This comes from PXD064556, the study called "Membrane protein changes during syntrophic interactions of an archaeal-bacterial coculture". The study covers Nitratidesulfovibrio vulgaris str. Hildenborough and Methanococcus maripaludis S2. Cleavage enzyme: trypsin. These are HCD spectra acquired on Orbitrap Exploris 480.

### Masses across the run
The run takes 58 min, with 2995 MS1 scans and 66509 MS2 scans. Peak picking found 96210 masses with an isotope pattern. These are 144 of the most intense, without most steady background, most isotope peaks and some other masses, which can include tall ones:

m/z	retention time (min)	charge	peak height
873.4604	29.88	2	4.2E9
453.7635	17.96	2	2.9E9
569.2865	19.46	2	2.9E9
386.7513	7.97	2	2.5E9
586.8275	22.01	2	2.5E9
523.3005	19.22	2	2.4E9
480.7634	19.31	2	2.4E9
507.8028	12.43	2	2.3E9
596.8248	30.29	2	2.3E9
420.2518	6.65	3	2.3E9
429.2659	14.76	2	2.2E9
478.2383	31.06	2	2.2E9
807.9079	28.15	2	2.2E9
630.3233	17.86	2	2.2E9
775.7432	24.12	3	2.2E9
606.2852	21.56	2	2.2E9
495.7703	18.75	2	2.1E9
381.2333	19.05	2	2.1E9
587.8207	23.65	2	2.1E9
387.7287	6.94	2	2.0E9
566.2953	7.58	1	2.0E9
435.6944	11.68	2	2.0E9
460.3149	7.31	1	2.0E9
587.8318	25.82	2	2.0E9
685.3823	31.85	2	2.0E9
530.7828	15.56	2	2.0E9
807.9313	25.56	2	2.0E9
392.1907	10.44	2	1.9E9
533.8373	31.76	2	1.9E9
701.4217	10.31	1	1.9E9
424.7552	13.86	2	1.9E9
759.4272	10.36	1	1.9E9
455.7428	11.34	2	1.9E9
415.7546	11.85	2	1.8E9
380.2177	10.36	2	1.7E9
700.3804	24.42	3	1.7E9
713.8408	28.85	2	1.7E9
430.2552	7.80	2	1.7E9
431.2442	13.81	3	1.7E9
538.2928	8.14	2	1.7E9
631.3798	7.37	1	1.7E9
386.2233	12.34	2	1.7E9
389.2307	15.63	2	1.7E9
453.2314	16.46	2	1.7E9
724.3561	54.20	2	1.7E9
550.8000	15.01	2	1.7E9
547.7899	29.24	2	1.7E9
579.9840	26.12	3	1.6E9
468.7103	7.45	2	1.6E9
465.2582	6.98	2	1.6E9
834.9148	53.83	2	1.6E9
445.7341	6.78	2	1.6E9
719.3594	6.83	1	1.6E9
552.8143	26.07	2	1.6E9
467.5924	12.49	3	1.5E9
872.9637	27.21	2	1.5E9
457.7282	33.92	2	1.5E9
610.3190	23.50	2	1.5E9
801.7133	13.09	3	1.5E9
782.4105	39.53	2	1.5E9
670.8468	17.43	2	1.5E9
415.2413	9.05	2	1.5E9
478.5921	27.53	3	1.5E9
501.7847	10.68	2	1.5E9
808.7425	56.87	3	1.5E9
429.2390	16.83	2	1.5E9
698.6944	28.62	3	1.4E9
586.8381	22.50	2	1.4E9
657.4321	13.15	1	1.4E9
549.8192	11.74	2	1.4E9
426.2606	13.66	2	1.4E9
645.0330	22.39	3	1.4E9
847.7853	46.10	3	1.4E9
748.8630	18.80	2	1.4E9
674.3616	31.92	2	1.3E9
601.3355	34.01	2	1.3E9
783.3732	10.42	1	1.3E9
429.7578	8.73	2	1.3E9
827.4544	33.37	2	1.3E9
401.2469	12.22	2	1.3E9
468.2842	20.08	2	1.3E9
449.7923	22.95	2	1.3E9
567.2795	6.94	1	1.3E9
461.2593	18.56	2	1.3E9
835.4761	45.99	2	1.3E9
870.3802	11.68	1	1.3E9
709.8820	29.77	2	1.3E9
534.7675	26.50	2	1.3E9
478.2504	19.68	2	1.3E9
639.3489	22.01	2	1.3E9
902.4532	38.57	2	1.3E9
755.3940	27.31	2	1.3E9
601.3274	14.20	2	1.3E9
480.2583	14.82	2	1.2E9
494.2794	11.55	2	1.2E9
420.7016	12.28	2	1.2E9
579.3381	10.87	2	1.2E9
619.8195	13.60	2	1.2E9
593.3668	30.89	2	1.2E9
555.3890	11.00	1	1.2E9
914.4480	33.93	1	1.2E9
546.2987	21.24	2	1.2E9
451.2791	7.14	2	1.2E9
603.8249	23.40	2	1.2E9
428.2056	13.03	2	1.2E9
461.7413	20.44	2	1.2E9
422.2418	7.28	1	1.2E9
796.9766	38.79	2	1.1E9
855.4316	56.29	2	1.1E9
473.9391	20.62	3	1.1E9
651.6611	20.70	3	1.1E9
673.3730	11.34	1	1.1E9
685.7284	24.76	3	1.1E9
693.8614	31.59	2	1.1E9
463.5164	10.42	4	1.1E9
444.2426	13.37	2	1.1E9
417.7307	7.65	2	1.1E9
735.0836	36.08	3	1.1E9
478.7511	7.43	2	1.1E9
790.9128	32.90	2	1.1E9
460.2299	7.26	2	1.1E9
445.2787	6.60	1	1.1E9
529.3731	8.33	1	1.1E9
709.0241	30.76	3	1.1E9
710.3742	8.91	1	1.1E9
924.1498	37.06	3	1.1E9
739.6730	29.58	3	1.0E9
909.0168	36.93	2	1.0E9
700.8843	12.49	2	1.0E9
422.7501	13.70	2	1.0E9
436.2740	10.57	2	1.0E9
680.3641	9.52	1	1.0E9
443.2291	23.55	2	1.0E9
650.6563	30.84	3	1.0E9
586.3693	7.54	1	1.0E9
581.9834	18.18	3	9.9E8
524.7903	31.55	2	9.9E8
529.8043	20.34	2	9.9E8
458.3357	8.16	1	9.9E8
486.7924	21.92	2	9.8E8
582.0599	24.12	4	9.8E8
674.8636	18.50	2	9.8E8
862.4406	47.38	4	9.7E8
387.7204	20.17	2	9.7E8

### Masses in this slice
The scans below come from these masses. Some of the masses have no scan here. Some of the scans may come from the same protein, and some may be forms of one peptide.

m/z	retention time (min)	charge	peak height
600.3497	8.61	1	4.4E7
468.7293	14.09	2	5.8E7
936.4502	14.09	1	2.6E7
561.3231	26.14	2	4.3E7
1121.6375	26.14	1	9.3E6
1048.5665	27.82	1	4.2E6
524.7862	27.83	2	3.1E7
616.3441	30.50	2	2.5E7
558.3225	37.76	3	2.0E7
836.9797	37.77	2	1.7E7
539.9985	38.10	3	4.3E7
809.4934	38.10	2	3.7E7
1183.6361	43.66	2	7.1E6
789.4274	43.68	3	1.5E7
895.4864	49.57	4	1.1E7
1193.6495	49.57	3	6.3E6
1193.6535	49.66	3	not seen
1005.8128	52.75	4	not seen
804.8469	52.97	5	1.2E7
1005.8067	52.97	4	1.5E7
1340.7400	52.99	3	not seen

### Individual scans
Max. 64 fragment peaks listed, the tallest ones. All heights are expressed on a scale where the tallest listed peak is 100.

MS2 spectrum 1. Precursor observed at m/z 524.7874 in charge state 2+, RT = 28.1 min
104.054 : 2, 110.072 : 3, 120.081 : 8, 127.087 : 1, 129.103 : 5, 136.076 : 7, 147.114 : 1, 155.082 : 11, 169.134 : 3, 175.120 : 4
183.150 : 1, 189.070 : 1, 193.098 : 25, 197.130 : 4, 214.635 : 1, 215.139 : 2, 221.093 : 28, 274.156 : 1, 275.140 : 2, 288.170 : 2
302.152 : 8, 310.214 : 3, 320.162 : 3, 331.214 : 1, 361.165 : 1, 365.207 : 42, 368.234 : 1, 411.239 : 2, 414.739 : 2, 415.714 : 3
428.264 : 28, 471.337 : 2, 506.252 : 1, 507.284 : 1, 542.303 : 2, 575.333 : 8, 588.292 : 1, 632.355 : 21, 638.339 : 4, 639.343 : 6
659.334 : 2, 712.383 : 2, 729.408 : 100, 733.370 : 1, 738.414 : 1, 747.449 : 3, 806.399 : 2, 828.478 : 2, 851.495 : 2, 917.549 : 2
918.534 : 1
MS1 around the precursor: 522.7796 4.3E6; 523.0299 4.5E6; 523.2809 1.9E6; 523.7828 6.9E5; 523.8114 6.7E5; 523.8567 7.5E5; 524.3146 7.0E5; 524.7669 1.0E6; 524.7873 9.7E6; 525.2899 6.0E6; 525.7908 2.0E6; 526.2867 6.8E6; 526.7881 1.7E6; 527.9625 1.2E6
Peptide call: GYVPGFPVGR, 99%
Source protein: Probable glycine dehydrogenase (decarboxylating) subunit 1 (gcvPA, Q72C59, Nitratidesulfovibrio vulgaris)
Identified fragments: 120.08 [Imm-F] | 127.09 [int PG-CO] | 136.08 [Imm-Y] | 155.08 [int PG] | 169.13 [int VP-CO] | 175.12 [y1] | 193.10 [a2] | 197.13 [int VP] | 221.09 [b2] | 288.17 [y5++] | 302.15 [b3-H2O] | 320.16 [b3] | 331.21 [y3] | 365.21 [y7++] | 411.24 [y4-NH3] | 414.74 [y8++] | 428.26 [y4] | 575.33 [y5] | 632.36 [y6] | 712.38 [y7-NH3] | 729.41 [y7] | 828.48 [y8]

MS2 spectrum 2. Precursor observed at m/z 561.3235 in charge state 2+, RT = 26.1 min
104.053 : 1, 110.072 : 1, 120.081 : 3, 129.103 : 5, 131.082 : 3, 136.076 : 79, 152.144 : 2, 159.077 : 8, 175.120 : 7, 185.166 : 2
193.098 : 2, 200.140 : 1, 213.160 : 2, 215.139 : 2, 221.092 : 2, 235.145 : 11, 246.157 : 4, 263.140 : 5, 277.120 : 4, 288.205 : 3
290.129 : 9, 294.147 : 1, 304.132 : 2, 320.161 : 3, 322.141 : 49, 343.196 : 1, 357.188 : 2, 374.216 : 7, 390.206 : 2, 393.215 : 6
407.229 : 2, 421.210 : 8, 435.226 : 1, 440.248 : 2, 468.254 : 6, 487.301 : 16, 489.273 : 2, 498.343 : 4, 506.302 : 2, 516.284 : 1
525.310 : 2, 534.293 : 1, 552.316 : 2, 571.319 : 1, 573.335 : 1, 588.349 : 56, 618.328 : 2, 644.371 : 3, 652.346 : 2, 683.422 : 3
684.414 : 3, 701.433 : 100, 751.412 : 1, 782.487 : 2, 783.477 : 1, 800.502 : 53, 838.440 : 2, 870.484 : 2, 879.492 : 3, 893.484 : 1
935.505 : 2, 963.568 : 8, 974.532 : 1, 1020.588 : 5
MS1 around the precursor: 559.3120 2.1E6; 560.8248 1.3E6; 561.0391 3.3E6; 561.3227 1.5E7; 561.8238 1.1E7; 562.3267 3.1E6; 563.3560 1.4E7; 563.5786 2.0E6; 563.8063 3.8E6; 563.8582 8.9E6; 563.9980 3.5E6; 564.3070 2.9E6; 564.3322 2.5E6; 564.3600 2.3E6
Peptide call: TGYVLTLQAR, 99%
Source protein: Probable glycine dehydrogenase (decarboxylating) subunit 1 (gcvPA, Q72C59, Nitratidesulfovibrio vulgaris)
Identified fragments: 131.08 [a2] | 136.08 [Imm-Y] | 159.08 [b2] | 175.12 [y1] | 185.17 [int VL-CO] | 193.10 [int GY-CO] | 213.16 [int VL] | 215.14 [int LT] | 221.09 [int GY] | 235.15 [int YV-CO] | 246.16 [y2] | 263.14 [int YV] | 294.15 [a3] | 304.13 [b3-H2O] | 320.16 [int GYV] | 322.14 [b3] | 357.19 [y3-NH3] | 374.22 [y3] | 393.22 [a4] | 421.21 [b4] | 487.30 [y4] | 506.30 [a5] | 516.28 [b5-H2O] | 534.29 [b5] | 552.32 [precursor-H2O++] | 571.32 [y5-NH3] | 588.35 [y5] | 683.42 [y6-H2O] | 701.43 [y6] | 782.49 [y7-H2O] | 783.48 [y7-NH3] | 800.50 [y7] | 963.57 [y8] | 1020.59 [y9]

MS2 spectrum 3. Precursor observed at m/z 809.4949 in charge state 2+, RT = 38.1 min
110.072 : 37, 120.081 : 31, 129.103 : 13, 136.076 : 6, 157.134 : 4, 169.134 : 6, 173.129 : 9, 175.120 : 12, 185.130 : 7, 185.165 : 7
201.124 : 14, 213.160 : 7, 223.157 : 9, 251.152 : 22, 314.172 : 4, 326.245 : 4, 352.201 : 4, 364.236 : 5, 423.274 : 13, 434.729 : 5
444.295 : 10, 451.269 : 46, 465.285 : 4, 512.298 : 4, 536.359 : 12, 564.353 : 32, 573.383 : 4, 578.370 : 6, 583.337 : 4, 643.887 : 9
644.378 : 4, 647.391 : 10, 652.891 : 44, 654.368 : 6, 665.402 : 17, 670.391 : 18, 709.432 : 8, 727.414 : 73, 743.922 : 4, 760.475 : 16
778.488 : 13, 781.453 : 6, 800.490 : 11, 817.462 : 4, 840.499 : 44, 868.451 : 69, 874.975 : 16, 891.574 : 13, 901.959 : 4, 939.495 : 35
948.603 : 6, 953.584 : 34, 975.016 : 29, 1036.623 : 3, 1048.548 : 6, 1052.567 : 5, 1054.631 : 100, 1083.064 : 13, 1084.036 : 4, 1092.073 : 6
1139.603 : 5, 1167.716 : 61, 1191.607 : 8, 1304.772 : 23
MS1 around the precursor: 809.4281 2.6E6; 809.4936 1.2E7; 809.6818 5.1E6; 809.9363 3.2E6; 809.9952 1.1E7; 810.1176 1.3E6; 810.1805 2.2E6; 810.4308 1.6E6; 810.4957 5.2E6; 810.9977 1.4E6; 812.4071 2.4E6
Peptide call: SLIHLTLLGPEGLVR, 99%
Source protein: Probable glycine dehydrogenase (decarboxylating) subunit 1 (gcvPA, Q72C59, Nitratidesulfovibrio vulgaris)
Identified fragments: 110.07 [Imm-H] | 173.13 [a2] | 175.12 [y1] | 185.17 [int LV-CO] | 201.12 [b2] | 213.16 [int LV] | 223.16 [int IH-CO] | 251.15 [int IH] | 352.20 [int HLT] | 364.24 [int LIH] | 423.27 [a4] | 444.30 [y4] | 451.27 [b4] | 465.29 [int IHLT] | 536.36 [a5] | 564.35 [b5] | 643.89 [y12-H2O++] | 644.38 [y12-NH3++] | 647.39 [b6-H2O] | 652.89 [y12++] | 665.40 [b6] | 670.39 [y6] | 709.43 [y13++] | 727.41 [y7] | 760.48 [b7-H2O] | 778.49 [b7] | 800.49 [precursor-H2O++] | 840.50 [y8] | 891.57 [b8] | 953.58 [y9] | 1036.62 [y10-H2O] | 1054.63 [y10] | 1167.72 [y11] | 1304.77 [y12]

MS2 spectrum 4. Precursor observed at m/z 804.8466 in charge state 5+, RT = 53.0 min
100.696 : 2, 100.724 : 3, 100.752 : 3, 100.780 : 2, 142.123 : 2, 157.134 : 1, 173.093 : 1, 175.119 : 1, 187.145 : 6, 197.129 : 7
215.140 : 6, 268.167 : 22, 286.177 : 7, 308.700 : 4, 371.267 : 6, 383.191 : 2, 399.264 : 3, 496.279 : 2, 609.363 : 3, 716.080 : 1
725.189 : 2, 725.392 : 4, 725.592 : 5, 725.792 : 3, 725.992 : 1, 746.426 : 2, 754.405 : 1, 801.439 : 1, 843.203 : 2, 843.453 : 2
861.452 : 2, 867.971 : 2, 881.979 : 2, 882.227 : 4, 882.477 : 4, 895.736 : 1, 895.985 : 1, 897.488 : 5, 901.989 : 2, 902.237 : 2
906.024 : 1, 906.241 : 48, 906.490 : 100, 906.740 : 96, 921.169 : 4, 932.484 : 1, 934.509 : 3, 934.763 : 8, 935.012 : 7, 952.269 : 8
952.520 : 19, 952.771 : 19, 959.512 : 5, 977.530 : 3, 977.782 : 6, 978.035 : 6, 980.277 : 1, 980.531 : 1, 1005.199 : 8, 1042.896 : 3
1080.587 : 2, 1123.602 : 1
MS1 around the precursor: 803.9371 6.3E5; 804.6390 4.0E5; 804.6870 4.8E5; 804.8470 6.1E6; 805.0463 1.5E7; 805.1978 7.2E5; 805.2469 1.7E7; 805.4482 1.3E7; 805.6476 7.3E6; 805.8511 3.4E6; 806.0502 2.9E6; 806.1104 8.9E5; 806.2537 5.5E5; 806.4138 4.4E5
Peptide call: LTALPGVELLHDAPFGNEFAVRLPVSAFEVVDRLTAR, 90%
Source protein: Probable glycine dehydrogenase (decarboxylating) subunit 1 (gcvPA, Q72C59, Nitratidesulfovibrio vulgaris)
Identified fragments: 175.12 [y1] | 187.15 [a2] | 197.13 [b2-H2O] | 215.14 [b2] | 268.17 [b3-H2O] | 286.18 [b3] | 308.70 [y5++] | 371.27 [a4] | 399.26 [b4] | 716.08 [y19+++] | 801.44 [precursor-NH3^5] | 897.49 [y24+++] | 906.02 [y16-H2O++] | 921.17 [y25+++] | 959.51 [y26+++] | 1005.20 [y27+++] | 1042.90 [y28+++] | 1080.59 [y29+++] | 1123.60 [y30+++]

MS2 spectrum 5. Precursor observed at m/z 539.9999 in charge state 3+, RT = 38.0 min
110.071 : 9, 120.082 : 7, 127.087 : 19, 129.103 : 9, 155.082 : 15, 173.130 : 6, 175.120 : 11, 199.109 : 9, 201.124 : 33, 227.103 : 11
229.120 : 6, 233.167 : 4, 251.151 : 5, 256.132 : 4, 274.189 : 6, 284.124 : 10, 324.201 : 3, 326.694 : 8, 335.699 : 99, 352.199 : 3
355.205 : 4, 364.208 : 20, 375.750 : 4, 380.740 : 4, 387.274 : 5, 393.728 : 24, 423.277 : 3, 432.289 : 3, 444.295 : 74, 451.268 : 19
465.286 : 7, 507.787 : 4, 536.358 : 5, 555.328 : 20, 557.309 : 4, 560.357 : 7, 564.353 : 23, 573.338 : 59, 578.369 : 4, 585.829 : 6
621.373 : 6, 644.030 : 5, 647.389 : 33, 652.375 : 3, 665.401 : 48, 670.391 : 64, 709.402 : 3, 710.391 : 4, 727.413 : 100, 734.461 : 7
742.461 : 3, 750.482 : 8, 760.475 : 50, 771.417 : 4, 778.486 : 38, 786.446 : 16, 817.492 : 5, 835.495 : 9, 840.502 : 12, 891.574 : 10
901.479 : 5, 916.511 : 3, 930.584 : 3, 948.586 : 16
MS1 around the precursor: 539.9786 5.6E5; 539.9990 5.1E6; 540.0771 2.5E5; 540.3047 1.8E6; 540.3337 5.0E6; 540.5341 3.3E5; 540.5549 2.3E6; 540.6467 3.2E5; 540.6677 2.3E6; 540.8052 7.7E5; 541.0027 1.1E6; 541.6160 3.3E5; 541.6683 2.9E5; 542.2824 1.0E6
Same neutral mass as scan 3, at another charge and at about the same time. Recurring here: that scan's b6, b7, b8, y1, y4, y6, y7 and y8.
Peptide call: SLIHLTLLGPEGLVR, 99%
Source protein: Probable glycine dehydrogenase (decarboxylating) subunit 1 (gcvPA, Q72C59, Nitratidesulfovibrio vulgaris)
Identified fragments: 110.07 [Imm-H] | 127.09 [int GP-CO] | 155.08 [int GP] | 173.13 [a2] | 175.12 [y1] | 199.11 [int PE-CO] | 201.12 [b2] | 227.10 [int PE] | 251.15 [int IH] | 274.19 [y2] | 284.12 [int GPE] | 324.20 [b6-H2O++] | 326.69 [y6-H2O++] | 335.70 [y6++] | 352.20 [int HLT] | 355.21 [y7-H2O++] | 364.21 [y7++] | 380.74 [b7-H2O++] | 387.27 [y3] | 423.28 [a4] | 444.30 [y4] | 451.27 [b4] | 465.29 [int IHLT] | 536.36 [a5] | 555.33 [y5-H2O] | 564.35 [b5] | 573.34 [y5] | 647.39 [b6-H2O] | 652.38 [y6-H2O] | 665.40 [b6] | 670.39 [y6] | 709.40 [y7-H2O] | 710.39 [y7-NH3] | 727.41 [y7] | 760.48 [b7-H2O] | 778.49 [b7] | 840.50 [y8] | 891.57 [b8] | 930.58 [b9-H2O] | 948.59 [b9]

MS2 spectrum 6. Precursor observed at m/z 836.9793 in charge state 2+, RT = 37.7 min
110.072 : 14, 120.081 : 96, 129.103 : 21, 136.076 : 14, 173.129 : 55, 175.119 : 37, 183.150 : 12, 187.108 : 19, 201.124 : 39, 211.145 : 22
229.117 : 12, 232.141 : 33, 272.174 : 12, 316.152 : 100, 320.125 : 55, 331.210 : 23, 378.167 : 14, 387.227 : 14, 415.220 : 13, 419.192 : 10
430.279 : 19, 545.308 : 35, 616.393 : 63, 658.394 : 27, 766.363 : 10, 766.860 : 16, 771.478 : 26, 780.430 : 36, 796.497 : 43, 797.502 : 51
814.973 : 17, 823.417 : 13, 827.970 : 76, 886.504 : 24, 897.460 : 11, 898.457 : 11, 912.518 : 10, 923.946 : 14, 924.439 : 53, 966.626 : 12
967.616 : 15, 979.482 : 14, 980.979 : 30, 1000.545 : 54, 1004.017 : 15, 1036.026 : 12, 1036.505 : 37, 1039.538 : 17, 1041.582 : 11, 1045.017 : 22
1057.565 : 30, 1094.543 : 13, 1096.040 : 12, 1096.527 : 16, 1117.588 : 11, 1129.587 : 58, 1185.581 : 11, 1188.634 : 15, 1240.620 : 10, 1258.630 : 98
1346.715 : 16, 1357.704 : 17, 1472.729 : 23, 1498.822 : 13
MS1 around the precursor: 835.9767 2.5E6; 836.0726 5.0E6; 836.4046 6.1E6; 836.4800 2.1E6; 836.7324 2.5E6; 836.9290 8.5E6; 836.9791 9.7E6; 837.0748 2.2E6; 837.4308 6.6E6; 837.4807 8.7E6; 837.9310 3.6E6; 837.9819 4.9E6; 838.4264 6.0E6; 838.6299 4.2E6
Peptide call: LPVSAFEVVDRLTAR, 90%
Source protein: Probable glycine dehydrogenase (decarboxylating) subunit 1 (gcvPA, Q72C59, Nitratidesulfovibrio vulgaris)
Identified fragments: 120.08 [Imm-F] | 175.12 [y1] | 183.15 [a2] | 211.15 [b2] | 616.39 [y5] | 780.43 [y14++] | 827.97 [precursor-H2O++] | 912.52 [y8-NH3] | 1039.54 [b10-H2O] | 1041.58 [y9-NH3] | 1057.57 [b10] | 1188.63 [y10-NH3] | 1346.72 [y12-NH3] | 1498.82 [b14]
Probably co-isolated: SLDVEENDLLDVVGR (2+, m/z 836.93): 201.12 [b2] | 232.14 [y2] | 316.15 [b3] | 331.21 [y3] | 415.22 [b4] | 430.28 [y4] | 545.31 [y5] | 658.39 [y6] | 771.48 [y7] | 886.50 [y8] | 1000.55 [y9] | 1129.59 [y10] | 1258.63 [y11] | 1357.70 [y12] | 1472.73 [y13]

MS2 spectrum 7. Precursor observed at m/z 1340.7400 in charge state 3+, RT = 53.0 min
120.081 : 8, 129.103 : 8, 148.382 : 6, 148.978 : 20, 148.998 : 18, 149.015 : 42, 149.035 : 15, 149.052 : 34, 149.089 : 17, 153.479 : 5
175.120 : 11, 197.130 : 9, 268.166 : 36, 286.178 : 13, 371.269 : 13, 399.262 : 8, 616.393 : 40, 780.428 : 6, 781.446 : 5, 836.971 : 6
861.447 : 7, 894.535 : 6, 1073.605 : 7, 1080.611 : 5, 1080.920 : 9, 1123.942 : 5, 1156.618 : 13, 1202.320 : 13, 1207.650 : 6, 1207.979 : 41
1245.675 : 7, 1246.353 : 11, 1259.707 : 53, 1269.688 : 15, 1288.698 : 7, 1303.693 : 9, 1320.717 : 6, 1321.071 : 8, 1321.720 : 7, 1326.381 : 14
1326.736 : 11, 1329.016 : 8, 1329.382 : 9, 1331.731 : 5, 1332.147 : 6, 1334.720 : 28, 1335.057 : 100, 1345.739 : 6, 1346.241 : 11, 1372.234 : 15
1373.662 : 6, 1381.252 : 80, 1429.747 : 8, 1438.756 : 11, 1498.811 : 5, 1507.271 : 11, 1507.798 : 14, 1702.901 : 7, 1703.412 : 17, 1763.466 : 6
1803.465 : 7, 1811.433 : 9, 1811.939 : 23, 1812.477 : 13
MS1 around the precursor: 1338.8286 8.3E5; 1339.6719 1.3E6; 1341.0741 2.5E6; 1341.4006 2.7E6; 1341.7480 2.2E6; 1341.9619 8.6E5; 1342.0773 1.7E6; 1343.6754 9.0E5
The same neutral mass as scan 4, at another charge and at about the same time. The peaks in common include that scan's b3, b4 and y1.
Peptide call: LTALPGVELLHDAPFGNEFAVRLPVSAFEVVDRLTAR, 90%
Source protein: Probable glycine dehydrogenase (decarboxylating) subunit 1 (gcvPA, Q72C59, Nitratidesulfovibrio vulgaris)
Identified fragments: 120.08 [Imm-F] | 175.12 [y1] | 197.13 [b2-H2O] | 268.17 [b3-H2O] | 286.18 [b3] | 371.27 [a4] | 399.26 [b4] | 616.39 [y5] | 780.43 [y14++] | 781.45 [b8] | 836.97 [y15++] | 894.54 [b9] | 1073.61 [y19++] | 1245.68 [y34+++] | 1259.71 [b12] | 1288.70 [y23-NH3++] | 1320.72 [b25-NH3++] | 1334.72 [precursor-H2O+++] | 1335.06 [precursor-NH3+++] | 1345.74 [y24++] | 1346.24 [y24++ isotope] | 1372.23 [y25-H2O++] | 1381.25 [y25++] | 1429.75 [y26-H2O++] | 1438.76 [y26++] | 1507.27 [y27++] | 1702.90 [b32++] | 1703.41 [b32++ isotope] | 1811.43 [y33++] | 1811.94 [y33++ isotope]

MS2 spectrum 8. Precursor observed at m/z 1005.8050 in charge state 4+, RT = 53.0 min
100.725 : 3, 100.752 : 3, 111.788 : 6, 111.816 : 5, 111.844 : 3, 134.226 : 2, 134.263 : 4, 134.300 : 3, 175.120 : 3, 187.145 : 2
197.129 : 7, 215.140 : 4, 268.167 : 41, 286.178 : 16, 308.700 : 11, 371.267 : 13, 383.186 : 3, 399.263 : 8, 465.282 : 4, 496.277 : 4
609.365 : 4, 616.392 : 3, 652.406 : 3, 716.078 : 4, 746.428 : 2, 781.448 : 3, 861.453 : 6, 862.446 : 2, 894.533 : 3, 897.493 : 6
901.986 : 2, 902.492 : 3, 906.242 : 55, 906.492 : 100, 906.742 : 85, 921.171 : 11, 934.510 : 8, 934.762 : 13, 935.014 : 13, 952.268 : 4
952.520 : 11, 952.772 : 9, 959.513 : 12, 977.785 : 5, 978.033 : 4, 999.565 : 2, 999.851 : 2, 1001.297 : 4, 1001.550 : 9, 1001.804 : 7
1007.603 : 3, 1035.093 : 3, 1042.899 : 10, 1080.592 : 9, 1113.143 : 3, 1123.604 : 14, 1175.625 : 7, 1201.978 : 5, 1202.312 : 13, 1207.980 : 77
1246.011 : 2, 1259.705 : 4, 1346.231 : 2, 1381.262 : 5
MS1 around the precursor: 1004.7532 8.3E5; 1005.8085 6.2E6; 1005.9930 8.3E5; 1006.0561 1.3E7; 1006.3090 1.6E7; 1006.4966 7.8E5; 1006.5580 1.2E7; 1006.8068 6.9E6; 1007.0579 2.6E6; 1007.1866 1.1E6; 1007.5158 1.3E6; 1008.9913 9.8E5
Same neutral mass as scan 4, at another charge and at about the same time. The peaks in common include scan 4's y5++, y19+++, y24+++, y25+++, y26+++, y28+++, y29+++ and y30+++.
Peptide call: LTALPGVELLHDAPFGNEFAVRLPVSAFEVVDRLTAR, 90%
Source protein: Probable glycine dehydrogenase (decarboxylating) subunit 1 (gcvPA, Q72C59, Nitratidesulfovibrio vulgaris)
Identified fragments: 175.12 [y1] | 187.15 [a2] | 197.13 [b2-H2O] | 215.14 [b2] | 268.17 [b3-H2O] | 286.18 [b3] | 308.70 [y5++] | 371.27 [a4] | 399.26 [b4] | 465.28 [y8++] | 496.28 [int PGVEL] | 609.37 [int PGVELL] | 616.39 [y5] | 652.41 [b7] | 716.08 [y19+++] | 781.45 [b8] | 894.53 [b9] | 897.49 [y24+++] | 921.17 [y25+++] | 934.51 [y34++++] | 934.76 [y34++++ isotope] | 935.01 [y34++++ 2nd isotope] | 952.27 [y35++++] | 952.52 [y35++++ isotope] | 952.77 [y35++++ 2nd isotope] | 959.51 [y26+++] | 1001.30 [precursor-H2O++++] | 1001.55 [precursor-NH3++++] | 1001.80 [precursor-NH3++++ isotope] | 1042.90 [y28+++] | 1080.59 [y29+++] | 1123.60 [y30+++] | 1175.63 [y32+++] | 1207.98 [y33+++] | 1259.71 [b12] | 1381.26 [y25++]

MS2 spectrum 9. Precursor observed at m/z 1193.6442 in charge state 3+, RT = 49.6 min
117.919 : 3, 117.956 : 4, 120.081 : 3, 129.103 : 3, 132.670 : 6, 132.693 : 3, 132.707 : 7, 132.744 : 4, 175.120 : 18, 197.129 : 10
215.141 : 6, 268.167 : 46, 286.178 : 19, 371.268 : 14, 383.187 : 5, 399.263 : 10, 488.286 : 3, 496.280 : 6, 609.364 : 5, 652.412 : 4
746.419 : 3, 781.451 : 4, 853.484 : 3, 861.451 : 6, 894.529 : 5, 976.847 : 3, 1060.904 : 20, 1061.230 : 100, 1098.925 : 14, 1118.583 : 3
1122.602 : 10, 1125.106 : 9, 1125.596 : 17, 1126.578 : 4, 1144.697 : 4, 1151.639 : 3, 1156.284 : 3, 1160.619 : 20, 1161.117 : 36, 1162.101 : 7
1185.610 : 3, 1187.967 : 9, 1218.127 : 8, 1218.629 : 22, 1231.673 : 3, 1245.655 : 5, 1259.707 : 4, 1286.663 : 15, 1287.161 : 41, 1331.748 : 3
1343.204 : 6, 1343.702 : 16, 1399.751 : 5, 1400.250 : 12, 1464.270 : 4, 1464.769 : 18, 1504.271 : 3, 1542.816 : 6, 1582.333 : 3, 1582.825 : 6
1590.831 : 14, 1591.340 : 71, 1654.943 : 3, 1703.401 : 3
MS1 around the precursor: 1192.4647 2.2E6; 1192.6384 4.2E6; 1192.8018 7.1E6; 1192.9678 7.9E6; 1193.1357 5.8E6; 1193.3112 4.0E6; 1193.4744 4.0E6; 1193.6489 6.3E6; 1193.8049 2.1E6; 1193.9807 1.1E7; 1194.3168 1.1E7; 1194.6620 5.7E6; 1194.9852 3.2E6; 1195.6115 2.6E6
Against scan 8, the neutral mass is about 441.28 Da lighter. Shared peaks include scan 8's b2, b3, b4, b7, b8, b9, b12 and y1. Shifted by that mass, divided by the ion's charge: scan 8's y25++ to 1160.62 (y21++ here).
Peptide call: LTALPGVELLHDAPFGNEFAVRLPVSAFEVVDR, 90%
Source protein: Probable glycine dehydrogenase (decarboxylating) subunit 1 (gcvPA, Q72C59, Nitratidesulfovibrio vulgaris)
Identified fragments: 120.08 [Imm-F] | 175.12 [y1] | 197.13 [b2-H2O] | 215.14 [b2] | 268.17 [b3-H2O] | 286.18 [b3] | 371.27 [a4] | 399.26 [b4] | 488.29 [y4] | 496.28 [int PGVEL] | 609.36 [int PGVELL] | 652.41 [b7] | 781.45 [b8] | 894.53 [b9] | 1118.58 [y10] | 1125.11 [y20++] | 1144.70 [b11] | 1160.62 [y21++] | 1161.12 [y21++ isotope] | 1187.97 [precursor-NH3+++] | 1218.13 [y22++] | 1218.63 [y22++ isotope] | 1231.67 [y11] | 1259.71 [b12] | 1286.66 [y23++] | 1287.16 [y23++ isotope] | 1343.20 [y24++] | 1343.70 [y24++ isotope] | 1399.75 [y25++] | 1400.25 [y25++ isotope] | 1464.27 [y26++] | 1582.33 [y29-NH3++] | 1582.83 [y29-NH3++ isotope] | 1590.83 [y29++]

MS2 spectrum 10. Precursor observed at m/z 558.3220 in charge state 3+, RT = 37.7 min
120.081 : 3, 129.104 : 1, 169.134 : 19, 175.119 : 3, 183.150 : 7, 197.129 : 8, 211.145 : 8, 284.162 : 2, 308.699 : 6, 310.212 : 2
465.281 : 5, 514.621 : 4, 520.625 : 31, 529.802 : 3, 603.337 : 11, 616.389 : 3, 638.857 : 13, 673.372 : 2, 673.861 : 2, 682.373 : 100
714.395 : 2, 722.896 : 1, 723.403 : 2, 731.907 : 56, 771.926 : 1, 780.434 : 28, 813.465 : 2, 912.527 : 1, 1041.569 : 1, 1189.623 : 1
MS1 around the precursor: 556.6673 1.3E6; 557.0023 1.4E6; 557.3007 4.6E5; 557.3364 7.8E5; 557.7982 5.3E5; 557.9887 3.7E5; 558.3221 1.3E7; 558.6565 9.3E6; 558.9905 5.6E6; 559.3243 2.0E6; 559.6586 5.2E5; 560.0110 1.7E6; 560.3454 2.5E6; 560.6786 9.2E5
The same neutral mass as scan 6, in a different charge state and at about the same time. The peaks in common include that scan's b2, y1, y5 and y14++.
Peptide call: LPVSAFEVVDRLTAR, 99%
Source protein: Probable glycine dehydrogenase (decarboxylating) subunit 1 (gcvPA, Q72C59, Nitratidesulfovibrio vulgaris)
Identified fragments: 120.08 [Imm-F] | 169.13 [int PV-CO] | 175.12 [y1] | 183.15 [a2] | 197.13 [int PV] | 211.15 [b2] | 284.16 [int PVS] | 308.70 [y5++] | 310.21 [b3] | 465.28 [y8++] | 520.63 [y14+++] | 529.80 [y9++] | 603.34 [y10++] | 616.39 [y5] | 638.86 [y11++] | 673.37 [y12-H2O++] | 673.86 [y12-NH3++] | 682.37 [y12++] | 714.40 [b13++] | 722.90 [y13-H2O++] | 723.40 [y13-H2O++ isotope] | 731.91 [y13++] | 771.93 [y14-NH3++] | 780.43 [y14++] | 813.47 [y7-NH3] | 912.53 [y8-NH3] | 1041.57 [y9-NH3]

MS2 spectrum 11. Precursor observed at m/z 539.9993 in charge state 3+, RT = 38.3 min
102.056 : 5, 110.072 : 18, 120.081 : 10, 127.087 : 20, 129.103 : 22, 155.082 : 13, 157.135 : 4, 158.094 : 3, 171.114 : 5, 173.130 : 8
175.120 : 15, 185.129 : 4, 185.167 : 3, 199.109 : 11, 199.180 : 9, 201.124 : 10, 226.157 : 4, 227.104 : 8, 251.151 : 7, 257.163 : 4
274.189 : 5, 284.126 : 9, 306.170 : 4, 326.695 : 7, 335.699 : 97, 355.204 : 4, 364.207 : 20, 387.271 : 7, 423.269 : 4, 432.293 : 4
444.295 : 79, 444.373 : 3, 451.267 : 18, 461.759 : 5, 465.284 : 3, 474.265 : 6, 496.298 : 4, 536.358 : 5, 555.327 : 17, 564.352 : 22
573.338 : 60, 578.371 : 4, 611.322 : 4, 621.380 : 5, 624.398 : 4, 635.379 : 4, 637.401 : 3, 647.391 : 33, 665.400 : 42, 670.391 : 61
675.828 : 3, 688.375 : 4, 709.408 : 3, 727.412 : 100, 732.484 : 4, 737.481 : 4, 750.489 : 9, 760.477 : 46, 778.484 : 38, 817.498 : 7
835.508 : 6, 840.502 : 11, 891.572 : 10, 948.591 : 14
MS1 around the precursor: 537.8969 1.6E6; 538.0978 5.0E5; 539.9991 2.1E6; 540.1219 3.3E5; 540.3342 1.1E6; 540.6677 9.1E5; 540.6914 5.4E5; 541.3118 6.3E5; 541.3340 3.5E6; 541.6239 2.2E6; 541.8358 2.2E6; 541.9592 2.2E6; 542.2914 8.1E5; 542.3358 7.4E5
Same neutral mass as scan 3, in a different charge state and at about the same time. The peaks in common include scan 3's b6, b7, b8, y1, y4, y6, y7 and y8.
Peptide call: SLIHLTLLGPEGLVR, 99%
Source protein: Probable glycine dehydrogenase (decarboxylating) subunit 1 (gcvPA, Q72C59, Nitratidesulfovibrio vulgaris)
Identified fragments: 102.06 [Imm-E] | 110.07 [Imm-H] | 127.09 [int GP-CO] | 155.08 [int GP] | 158.09 [y1-NH3] | 171.11 [int LG] | 173.13 [a2] | 175.12 [y1] | 199.11 [int PE-CO] | 201.12 [b2] | 227.10 [int PE] | 251.15 [int IH] | 257.16 [y2-NH3] | 274.19 [y2] | 284.13 [int GPE] | 326.70 [y6-H2O++] | 335.70 [y6++] | 355.20 [y7-H2O++] | 364.21 [y7++] | 387.27 [y3] | 444.30 [y4] | 451.27 [b4] | 465.28 [int IHLT] | 536.36 [a5] | 555.33 [y5-H2O] | 564.35 [b5] | 573.34 [y5] | 637.40 [a6] | 647.39 [b6-H2O] | 665.40 [b6] | 670.39 [y6] | 709.41 [y7-H2O] | 727.41 [y7] | 750.49 [a7] | 760.48 [b7-H2O] | 778.48 [b7] | 840.50 [y8] | 891.57 [b8] | 948.59 [b9]

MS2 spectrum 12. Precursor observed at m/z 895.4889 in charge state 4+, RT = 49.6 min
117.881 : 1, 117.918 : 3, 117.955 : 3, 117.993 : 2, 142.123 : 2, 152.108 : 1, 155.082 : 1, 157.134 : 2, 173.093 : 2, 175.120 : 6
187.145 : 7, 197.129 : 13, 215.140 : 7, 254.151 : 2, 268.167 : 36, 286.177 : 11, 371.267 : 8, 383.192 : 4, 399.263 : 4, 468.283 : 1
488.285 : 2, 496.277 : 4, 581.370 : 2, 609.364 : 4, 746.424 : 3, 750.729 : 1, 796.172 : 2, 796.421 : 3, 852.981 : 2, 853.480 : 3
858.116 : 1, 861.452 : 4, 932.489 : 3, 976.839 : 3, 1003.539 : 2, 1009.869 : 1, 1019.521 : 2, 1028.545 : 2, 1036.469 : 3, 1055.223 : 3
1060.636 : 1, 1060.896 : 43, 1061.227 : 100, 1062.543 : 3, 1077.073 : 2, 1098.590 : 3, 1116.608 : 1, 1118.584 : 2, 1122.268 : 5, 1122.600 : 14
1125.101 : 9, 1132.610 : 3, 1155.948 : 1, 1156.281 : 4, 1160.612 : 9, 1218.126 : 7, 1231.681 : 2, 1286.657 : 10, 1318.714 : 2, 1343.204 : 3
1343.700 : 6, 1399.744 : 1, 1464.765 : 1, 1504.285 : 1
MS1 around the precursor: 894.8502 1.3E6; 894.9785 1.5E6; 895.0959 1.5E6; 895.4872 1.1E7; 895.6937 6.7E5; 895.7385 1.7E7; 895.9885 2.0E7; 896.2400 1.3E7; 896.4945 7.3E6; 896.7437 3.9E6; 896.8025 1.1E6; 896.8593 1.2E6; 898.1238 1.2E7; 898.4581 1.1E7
Same neutral mass as scan 9, at another charge and at about the same time. The peaks in common include scan 9's y10, y11, y20++, y21++, y22++, y23++, y24++ and y25++.
Peptide call: LTALPGVELLHDAPFGNEFAVRLPVSAFEVVDR, 99%
Source protein: Probable glycine dehydrogenase (decarboxylating) subunit 1 (gcvPA, Q72C59, Nitratidesulfovibrio vulgaris)
Identified fragments: 155.08 [int PG] | 173.09 [int TA] | 175.12 [y1] | 187.15 [a2] | 197.13 [b2-H2O] | 215.14 [b2] | 254.15 [int PGV] | 268.17 [b3-H2O] | 286.18 [b3] | 371.27 [a4] | 383.19 [int PGVE] | 399.26 [b4] | 488.29 [y4] | 496.28 [int PGVEL] | 609.36 [int PGVELL] | 852.98 [y15++] | 853.48 [b24+++] | 858.12 [y23+++] | 1003.54 [y9-H2O] | 1028.55 [y28+++] | 1060.90 [y29+++] | 1061.23 [y29+++ isotope] | 1098.59 [y30+++] | 1118.58 [y10] | 1122.27 [y31+++] | 1122.60 [y31+++ isotope] | 1125.10 [y20++] | 1155.95 [y32+++] | 1156.28 [y32+++ isotope] | 1160.61 [y21++] | 1218.13 [y22++] | 1231.68 [y11] | 1286.66 [y23++] | 1343.20 [y24++] | 1343.70 [y24++ isotope] | 1399.74 [y25++]

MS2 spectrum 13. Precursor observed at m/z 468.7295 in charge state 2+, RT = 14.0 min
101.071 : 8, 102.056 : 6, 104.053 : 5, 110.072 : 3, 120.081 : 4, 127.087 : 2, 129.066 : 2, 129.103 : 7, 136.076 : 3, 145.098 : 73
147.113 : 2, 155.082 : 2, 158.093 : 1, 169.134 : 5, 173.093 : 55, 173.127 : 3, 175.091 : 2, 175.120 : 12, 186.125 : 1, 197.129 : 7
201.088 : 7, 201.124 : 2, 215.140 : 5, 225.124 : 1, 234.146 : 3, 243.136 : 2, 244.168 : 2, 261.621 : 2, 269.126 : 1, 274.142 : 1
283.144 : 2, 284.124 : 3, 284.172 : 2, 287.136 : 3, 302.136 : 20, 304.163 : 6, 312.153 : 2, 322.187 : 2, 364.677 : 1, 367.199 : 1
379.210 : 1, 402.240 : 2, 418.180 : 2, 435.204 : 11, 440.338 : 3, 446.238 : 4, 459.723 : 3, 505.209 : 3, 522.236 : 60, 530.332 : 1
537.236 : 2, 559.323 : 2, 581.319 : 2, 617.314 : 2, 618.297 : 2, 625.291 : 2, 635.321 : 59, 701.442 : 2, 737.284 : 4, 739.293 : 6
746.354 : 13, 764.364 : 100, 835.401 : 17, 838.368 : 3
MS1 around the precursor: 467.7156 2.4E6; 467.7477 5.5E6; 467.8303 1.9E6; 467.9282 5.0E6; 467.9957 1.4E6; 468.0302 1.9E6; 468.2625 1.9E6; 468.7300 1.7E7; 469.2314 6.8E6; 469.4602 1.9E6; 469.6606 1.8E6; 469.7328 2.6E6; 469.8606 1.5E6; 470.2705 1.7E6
Peptide call: TAELSMER, 99%
Source protein: Probable glycine dehydrogenase (decarboxylating) subunit 1 (gcvPA, Q72C59, Nitratidesulfovibrio vulgaris)
Identified fragments: 102.06 [Imm-E] | 104.05 [Imm-M] | 145.10 [a2] | 155.08 [b2-H2O] | 158.09 [y1-NH3] | 173.09 [b2] | 173.13 [int LS-CO] | 175.12 [y1] | 201.09 [int AE] | 201.12 [int LS] | 215.14 [int EL-CO] | 225.12 [int EL-H2O] | 243.14 [int EL] | 261.62 [y4++] | 274.14 [a3] | 284.12 [b3-H2O] | 287.14 [y2-NH3] | 302.14 [b3] | 304.16 [y2] | 418.18 [y3-NH3] | 435.20 [y3] | 459.72 [precursor-H2O++] | 505.21 [y4-NH3] | 522.24 [y4] | 617.31 [y5-H2O] | 618.30 [y5-NH3] | 635.32 [y5] | 746.35 [y6-H2O] | 764.36 [y6] | 835.40 [y7]

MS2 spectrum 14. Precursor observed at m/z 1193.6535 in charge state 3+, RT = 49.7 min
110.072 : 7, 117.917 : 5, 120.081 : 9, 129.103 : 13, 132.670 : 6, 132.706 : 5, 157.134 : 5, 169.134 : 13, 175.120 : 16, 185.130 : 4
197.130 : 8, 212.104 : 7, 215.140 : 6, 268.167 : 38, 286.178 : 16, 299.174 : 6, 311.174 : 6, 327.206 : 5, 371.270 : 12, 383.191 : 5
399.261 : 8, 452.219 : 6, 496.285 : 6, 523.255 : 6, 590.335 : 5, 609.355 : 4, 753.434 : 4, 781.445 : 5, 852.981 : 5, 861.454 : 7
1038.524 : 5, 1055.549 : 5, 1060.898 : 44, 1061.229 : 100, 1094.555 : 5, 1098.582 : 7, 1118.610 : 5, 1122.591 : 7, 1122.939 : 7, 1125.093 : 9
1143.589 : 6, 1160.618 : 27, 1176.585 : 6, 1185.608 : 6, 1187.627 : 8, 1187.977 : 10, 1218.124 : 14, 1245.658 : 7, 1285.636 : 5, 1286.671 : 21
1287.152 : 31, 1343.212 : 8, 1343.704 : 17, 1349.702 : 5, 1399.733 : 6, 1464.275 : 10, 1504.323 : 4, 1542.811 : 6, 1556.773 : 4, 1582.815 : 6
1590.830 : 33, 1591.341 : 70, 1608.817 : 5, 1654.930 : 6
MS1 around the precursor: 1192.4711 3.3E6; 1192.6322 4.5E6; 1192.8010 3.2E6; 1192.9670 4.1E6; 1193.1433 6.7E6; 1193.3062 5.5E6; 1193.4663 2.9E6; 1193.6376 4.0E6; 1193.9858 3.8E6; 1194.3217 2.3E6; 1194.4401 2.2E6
The same neutral mass as scan 12, in a different charge state and at about the same time. The peaks in common include that scan's y15++, y20++, y21++, y22++, y23++, y24++, y25++ and y30+++.
Peptide call: LTALPGVELLHDAPFGNEFAVRLPVSAFEVVDR, 90%
Source protein: Probable glycine dehydrogenase (decarboxylating) subunit 1 (gcvPA, Q72C59, Nitratidesulfovibrio vulgaris)
Identified fragments: 110.07 [Imm-H] | 120.08 [Imm-F] | 175.12 [y1] | 197.13 [b2-H2O] | 215.14 [b2] | 268.17 [b3-H2O] | 286.18 [b3] | 371.27 [a4] | 399.26 [b4] | 781.45 [b8] | 852.98 [y15++] | 1038.52 [b20-NH3++] | 1098.58 [y30+++] | 1118.61 [y10] | 1125.09 [y20++] | 1160.62 [y21++] | 1187.63 [precursor-H2O+++] | 1187.98 [precursor-NH3+++] | 1218.12 [y22++] | 1286.67 [y23++] | 1343.21 [y24++] | 1343.70 [y24++ isotope] | 1399.73 [y25++] | 1464.28 [y26++] | 1590.83 [y29++] | 1591.34 [y29++ isotope]

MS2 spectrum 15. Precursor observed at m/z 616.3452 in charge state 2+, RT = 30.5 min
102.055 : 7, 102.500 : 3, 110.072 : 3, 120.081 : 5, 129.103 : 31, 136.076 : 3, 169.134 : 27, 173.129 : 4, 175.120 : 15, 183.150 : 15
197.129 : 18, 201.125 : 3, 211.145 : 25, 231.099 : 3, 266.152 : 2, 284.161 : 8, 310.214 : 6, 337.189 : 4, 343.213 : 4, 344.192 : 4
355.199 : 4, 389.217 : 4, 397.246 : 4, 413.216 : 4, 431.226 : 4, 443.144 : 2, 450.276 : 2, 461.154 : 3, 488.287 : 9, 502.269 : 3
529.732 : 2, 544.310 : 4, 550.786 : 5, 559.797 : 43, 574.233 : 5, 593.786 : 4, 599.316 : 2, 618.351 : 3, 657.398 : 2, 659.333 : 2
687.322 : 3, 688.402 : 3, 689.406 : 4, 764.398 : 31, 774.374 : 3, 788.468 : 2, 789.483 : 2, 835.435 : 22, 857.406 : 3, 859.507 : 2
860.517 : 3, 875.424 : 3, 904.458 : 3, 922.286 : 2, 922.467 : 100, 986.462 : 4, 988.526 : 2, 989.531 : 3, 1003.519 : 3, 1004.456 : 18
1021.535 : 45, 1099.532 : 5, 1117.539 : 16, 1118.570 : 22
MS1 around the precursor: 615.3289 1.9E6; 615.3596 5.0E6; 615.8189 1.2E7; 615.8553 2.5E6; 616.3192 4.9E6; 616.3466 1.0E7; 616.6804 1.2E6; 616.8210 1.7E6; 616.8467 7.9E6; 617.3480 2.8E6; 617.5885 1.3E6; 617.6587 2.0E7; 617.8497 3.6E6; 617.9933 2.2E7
Against scan 6, this peptide measures about 441.27 Da lighter. The peaks in common include that scan's b2 and y1. Moved by the same mass, divided by the ion's charge: that scan's y14++ to 559.80 (y10++ here).
Peptide call: LPVSAFEVVDR, 99%
Source protein: Probable glycine dehydrogenase (decarboxylating) subunit 1 (gcvPA, Q72C59, Nitratidesulfovibrio vulgaris)
Identified fragments: 102.06 [Imm-E] | 120.08 [Imm-F] | 169.13 [int PV-CO] | 175.12 [y1] | 183.15 [a2] | 197.13 [int PV] | 211.15 [b2] | 266.15 [int PVS-H2O] | 284.16 [int PVS] | 310.21 [b3] | 355.20 [int PVSA] | 389.22 [y3] | 397.25 [b4] | 450.28 [b5-H2O] | 488.29 [y4] | 502.27 [y9-H2O++] | 559.80 [y10++] | 599.32 [y5-H2O] | 764.40 [y6] | 835.44 [y7] | 904.46 [y8-H2O] | 922.47 [y8] | 1003.52 [y9-H2O] | 1021.54 [y9]

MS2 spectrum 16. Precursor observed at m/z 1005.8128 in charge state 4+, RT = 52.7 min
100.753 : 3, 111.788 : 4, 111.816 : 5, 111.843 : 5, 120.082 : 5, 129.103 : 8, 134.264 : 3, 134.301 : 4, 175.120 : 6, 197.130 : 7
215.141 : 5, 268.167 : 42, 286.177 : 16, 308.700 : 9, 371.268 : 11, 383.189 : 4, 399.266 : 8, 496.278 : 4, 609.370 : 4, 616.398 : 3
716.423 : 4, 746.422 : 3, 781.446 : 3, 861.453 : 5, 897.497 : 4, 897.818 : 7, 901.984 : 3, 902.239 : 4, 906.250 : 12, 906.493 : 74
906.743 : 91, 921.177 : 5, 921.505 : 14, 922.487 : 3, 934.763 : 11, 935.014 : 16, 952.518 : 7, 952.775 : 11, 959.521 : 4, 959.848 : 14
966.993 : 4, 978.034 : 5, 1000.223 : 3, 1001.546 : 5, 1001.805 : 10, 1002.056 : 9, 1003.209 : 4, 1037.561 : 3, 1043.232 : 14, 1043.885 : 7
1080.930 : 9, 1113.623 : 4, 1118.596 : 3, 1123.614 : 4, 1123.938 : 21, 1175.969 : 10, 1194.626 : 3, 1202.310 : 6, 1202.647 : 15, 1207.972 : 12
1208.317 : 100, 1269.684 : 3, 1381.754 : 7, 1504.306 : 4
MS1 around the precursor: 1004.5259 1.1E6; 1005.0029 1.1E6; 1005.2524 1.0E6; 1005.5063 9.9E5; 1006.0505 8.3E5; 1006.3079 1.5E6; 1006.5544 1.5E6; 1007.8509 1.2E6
The same neutral mass as scan 7, in a different charge state and at about the same time. Shared peaks include scan 7's b3, b4, b8, y1 and y5.
Peptide call: LTALPGVELLHDAPFGNEFAVRLPVSAFEVVDRLTAR, 90%
Source protein: Probable glycine dehydrogenase (decarboxylating) subunit 1 (gcvPA, Q72C59, Nitratidesulfovibrio vulgaris)
Identified fragments: 120.08 [Imm-F] | 175.12 [y1] | 197.13 [b2-H2O] | 215.14 [b2] | 268.17 [b3-H2O] | 286.18 [b3] | 308.70 [y5++] | 371.27 [a4] | 399.27 [b4] | 496.28 [int PGVEL] | 609.37 [int PGVELL] | 616.40 [y5] | 781.45 [b8] | 897.50 [y24+++] | 921.18 [y25+++] | 921.51 [y25+++ isotope] | 959.52 [y26+++] | 1001.55 [precursor-NH3++++] | 1001.81 [precursor-NH3++++ isotope] | 1002.06 [precursor-NH3++++ 2nd isotope] | 1123.61 [y30+++] | 1207.97 [y33+++]

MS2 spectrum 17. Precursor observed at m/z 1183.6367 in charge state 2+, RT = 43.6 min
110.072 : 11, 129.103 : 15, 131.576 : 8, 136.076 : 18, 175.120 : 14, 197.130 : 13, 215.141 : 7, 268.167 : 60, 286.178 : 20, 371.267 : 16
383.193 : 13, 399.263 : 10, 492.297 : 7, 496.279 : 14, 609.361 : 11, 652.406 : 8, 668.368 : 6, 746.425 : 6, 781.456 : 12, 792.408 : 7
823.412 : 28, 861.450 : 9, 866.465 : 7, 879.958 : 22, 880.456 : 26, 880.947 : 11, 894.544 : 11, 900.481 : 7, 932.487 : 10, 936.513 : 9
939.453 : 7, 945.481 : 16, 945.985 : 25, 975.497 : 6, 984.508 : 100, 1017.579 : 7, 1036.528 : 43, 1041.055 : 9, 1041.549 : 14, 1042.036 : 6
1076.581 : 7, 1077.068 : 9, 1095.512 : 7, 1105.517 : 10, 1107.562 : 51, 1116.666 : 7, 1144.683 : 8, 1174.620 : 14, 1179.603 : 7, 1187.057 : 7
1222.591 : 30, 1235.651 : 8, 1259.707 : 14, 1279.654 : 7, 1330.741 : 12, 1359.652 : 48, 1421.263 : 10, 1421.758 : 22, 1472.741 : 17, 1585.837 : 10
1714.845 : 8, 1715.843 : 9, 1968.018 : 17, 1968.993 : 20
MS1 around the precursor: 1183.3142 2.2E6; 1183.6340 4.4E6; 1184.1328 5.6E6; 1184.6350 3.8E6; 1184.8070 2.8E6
Relative to scan 9, this peptide measures about 1212.65 Da lighter. The peaks in common include that scan's b3, b4, b7, b8, b9, b11, b12 and y1. Moved by the same mass, divided by the ion's charge: that scan's y29++ to 984.51 (y18++ here).
Peptide call: LTALPGVELLHDAPFGNEFAVR, 99%
Source protein: Probable glycine dehydrogenase (decarboxylating) subunit 1 (gcvPA, Q72C59, Nitratidesulfovibrio vulgaris)
Identified fragments: 110.07 [Imm-H] | 175.12 [y1] | 197.13 [b2-H2O] | 215.14 [b2] | 268.17 [b3-H2O] | 286.18 [b3] | 371.27 [a4] | 383.19 [int PGVE] | 399.26 [b4] | 492.30 [y4] | 496.28 [int PGVEL] | 609.36 [int PGVELL] | 652.41 [b7] | 781.46 [b8] | 792.41 [y7] | 894.54 [b9] | 975.50 [y18-H2O++] | 984.51 [y18++] | 1036.53 [y9] | 1041.06 [y19++] | 1041.55 [y19++ isotope] | 1076.58 [y20++] | 1107.56 [y10] | 1144.68 [b11] | 1174.62 [precursor-H2O++] | 1222.59 [y11] | 1259.71 [b12] | 1330.74 [b13] | 1359.65 [y12] | 1472.74 [y13] | 1585.84 [y14] | 1714.85 [y15] | 1715.84 [y15 isotope] | 1968.02 [y18]

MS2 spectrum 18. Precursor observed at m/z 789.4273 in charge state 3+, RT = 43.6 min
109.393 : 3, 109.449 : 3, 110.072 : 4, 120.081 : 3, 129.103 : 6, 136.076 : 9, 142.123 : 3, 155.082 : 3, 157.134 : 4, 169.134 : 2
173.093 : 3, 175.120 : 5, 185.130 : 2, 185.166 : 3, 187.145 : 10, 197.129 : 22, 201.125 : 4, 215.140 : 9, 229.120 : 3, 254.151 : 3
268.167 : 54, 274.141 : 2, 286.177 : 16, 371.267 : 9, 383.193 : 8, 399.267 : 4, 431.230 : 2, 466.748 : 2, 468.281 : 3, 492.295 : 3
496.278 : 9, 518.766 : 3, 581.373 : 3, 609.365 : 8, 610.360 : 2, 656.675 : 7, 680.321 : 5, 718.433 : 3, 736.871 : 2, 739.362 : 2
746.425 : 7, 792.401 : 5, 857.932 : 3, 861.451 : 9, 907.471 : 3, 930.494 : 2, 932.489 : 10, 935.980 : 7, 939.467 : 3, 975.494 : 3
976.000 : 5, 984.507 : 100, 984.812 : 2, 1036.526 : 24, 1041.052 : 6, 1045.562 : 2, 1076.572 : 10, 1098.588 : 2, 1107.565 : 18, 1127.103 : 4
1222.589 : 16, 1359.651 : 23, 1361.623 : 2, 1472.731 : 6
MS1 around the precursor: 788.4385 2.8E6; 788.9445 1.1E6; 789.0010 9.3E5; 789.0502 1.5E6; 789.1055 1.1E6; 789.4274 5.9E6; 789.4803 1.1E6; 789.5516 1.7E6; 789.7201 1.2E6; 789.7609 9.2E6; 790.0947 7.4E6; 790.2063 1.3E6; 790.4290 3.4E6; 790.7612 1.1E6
The same neutral mass as scan 17, in a different charge state and at about the same time. The peaks in common include scan 17's y9, y10, y11, y12, y13, y18++, y19++ and y20++.
Peptide call: LTALPGVELLHDAPFGNEFAVR, 99%
Source protein: Probable glycine dehydrogenase (decarboxylating) subunit 1 (gcvPA, Q72C59, Nitratidesulfovibrio vulgaris)
Identified fragments: 110.07 [Imm-H] | 120.08 [Imm-F] | 155.08 [int PG] | 157.13 [int AL-CO] | 173.09 [int TA] | 175.12 [y1] | 185.13 [int AL] | 187.15 [a2] | 197.13 [b2-H2O] | 201.13 [int VE-CO] | 215.14 [b2] | 229.12 [int VE] | 254.15 [int PGV] | 268.17 [b3-H2O] | 286.18 [b3] | 383.19 [int PGVE] | 492.30 [y4] | 496.28 [int PGVEL] | 518.77 [y9++] | 609.37 [int PGVELL] | 736.87 [y13++] | 792.40 [y7] | 857.93 [y15++] | 907.47 [y16++] | 935.98 [y17++] | 939.47 [y8] | 975.49 [y18-H2O++] | 976.00 [y18-NH3++] | 984.51 [y18++] | 1036.53 [y9] | 1041.05 [y19++] | 1076.57 [y20++] | 1107.57 [y10] | 1222.59 [y11] | 1359.65 [y12] | 1472.73 [y13]

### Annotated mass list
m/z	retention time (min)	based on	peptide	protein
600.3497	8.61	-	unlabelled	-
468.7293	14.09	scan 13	TAELSMER	gcvPA
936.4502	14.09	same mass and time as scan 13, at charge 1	TAELSMER	gcvPA
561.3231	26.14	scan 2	TGYVLTLQAR	gcvPA
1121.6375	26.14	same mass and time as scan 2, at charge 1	TGYVLTLQAR	gcvPA
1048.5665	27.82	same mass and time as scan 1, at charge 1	GYVPGFPVGR	gcvPA
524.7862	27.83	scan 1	GYVPGFPVGR	gcvPA
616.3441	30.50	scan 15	LPVSAFEVVDR	gcvPA
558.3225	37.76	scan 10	LPVSAFEVVDRLTAR	gcvPA
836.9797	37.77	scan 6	LPVSAFEVVDRLTAR	gcvPA
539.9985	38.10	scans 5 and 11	SLIHLTLLGPEGLVR	gcvPA
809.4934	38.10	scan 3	SLIHLTLLGPEGLVR	gcvPA
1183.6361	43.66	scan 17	LTALPGVELLHDAPFGNEFAVR	gcvPA
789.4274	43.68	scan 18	LTALPGVELLHDAPFGNEFAVR	gcvPA
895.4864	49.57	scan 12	LTALPGVELLHDAPFGNEFAVRLPVSAFEVVDR	gcvPA
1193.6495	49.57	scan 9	LTALPGVELLHDAPFGNEFAVRLPVSAFEVVDR	gcvPA
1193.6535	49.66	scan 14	LTALPGVELLHDAPFGNEFAVRLPVSAFEVVDR	gcvPA
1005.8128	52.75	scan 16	LTALPGVELLHDAPFGNEFAVRLPVSAFEVVDRLTAR	gcvPA
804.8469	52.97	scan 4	LTALPGVELLHDAPFGNEFAVRLPVSAFEVVDRLTAR	gcvPA
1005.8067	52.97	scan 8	LTALPGVELLHDAPFGNEFAVRLPVSAFEVVDRLTAR	gcvPA
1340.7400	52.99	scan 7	LTALPGVELLHDAPFGNEFAVRLPVSAFEVVDRLTAR	gcvPA

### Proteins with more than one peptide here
- Scans 1, 2, 3, 4, 5, 6, 7, 8, 9, 10, 11, 12, 13, 14, 15, 16, 17 and 18: 9 peptides of Probable glycine dehydrogenase (decarboxylating) subunit 1 (gcvPA, Q72C59, Nitratidesulfovibrio vulgaris). These scans cover residues 301-310, 334-356 and 364-410 of its 443 residues.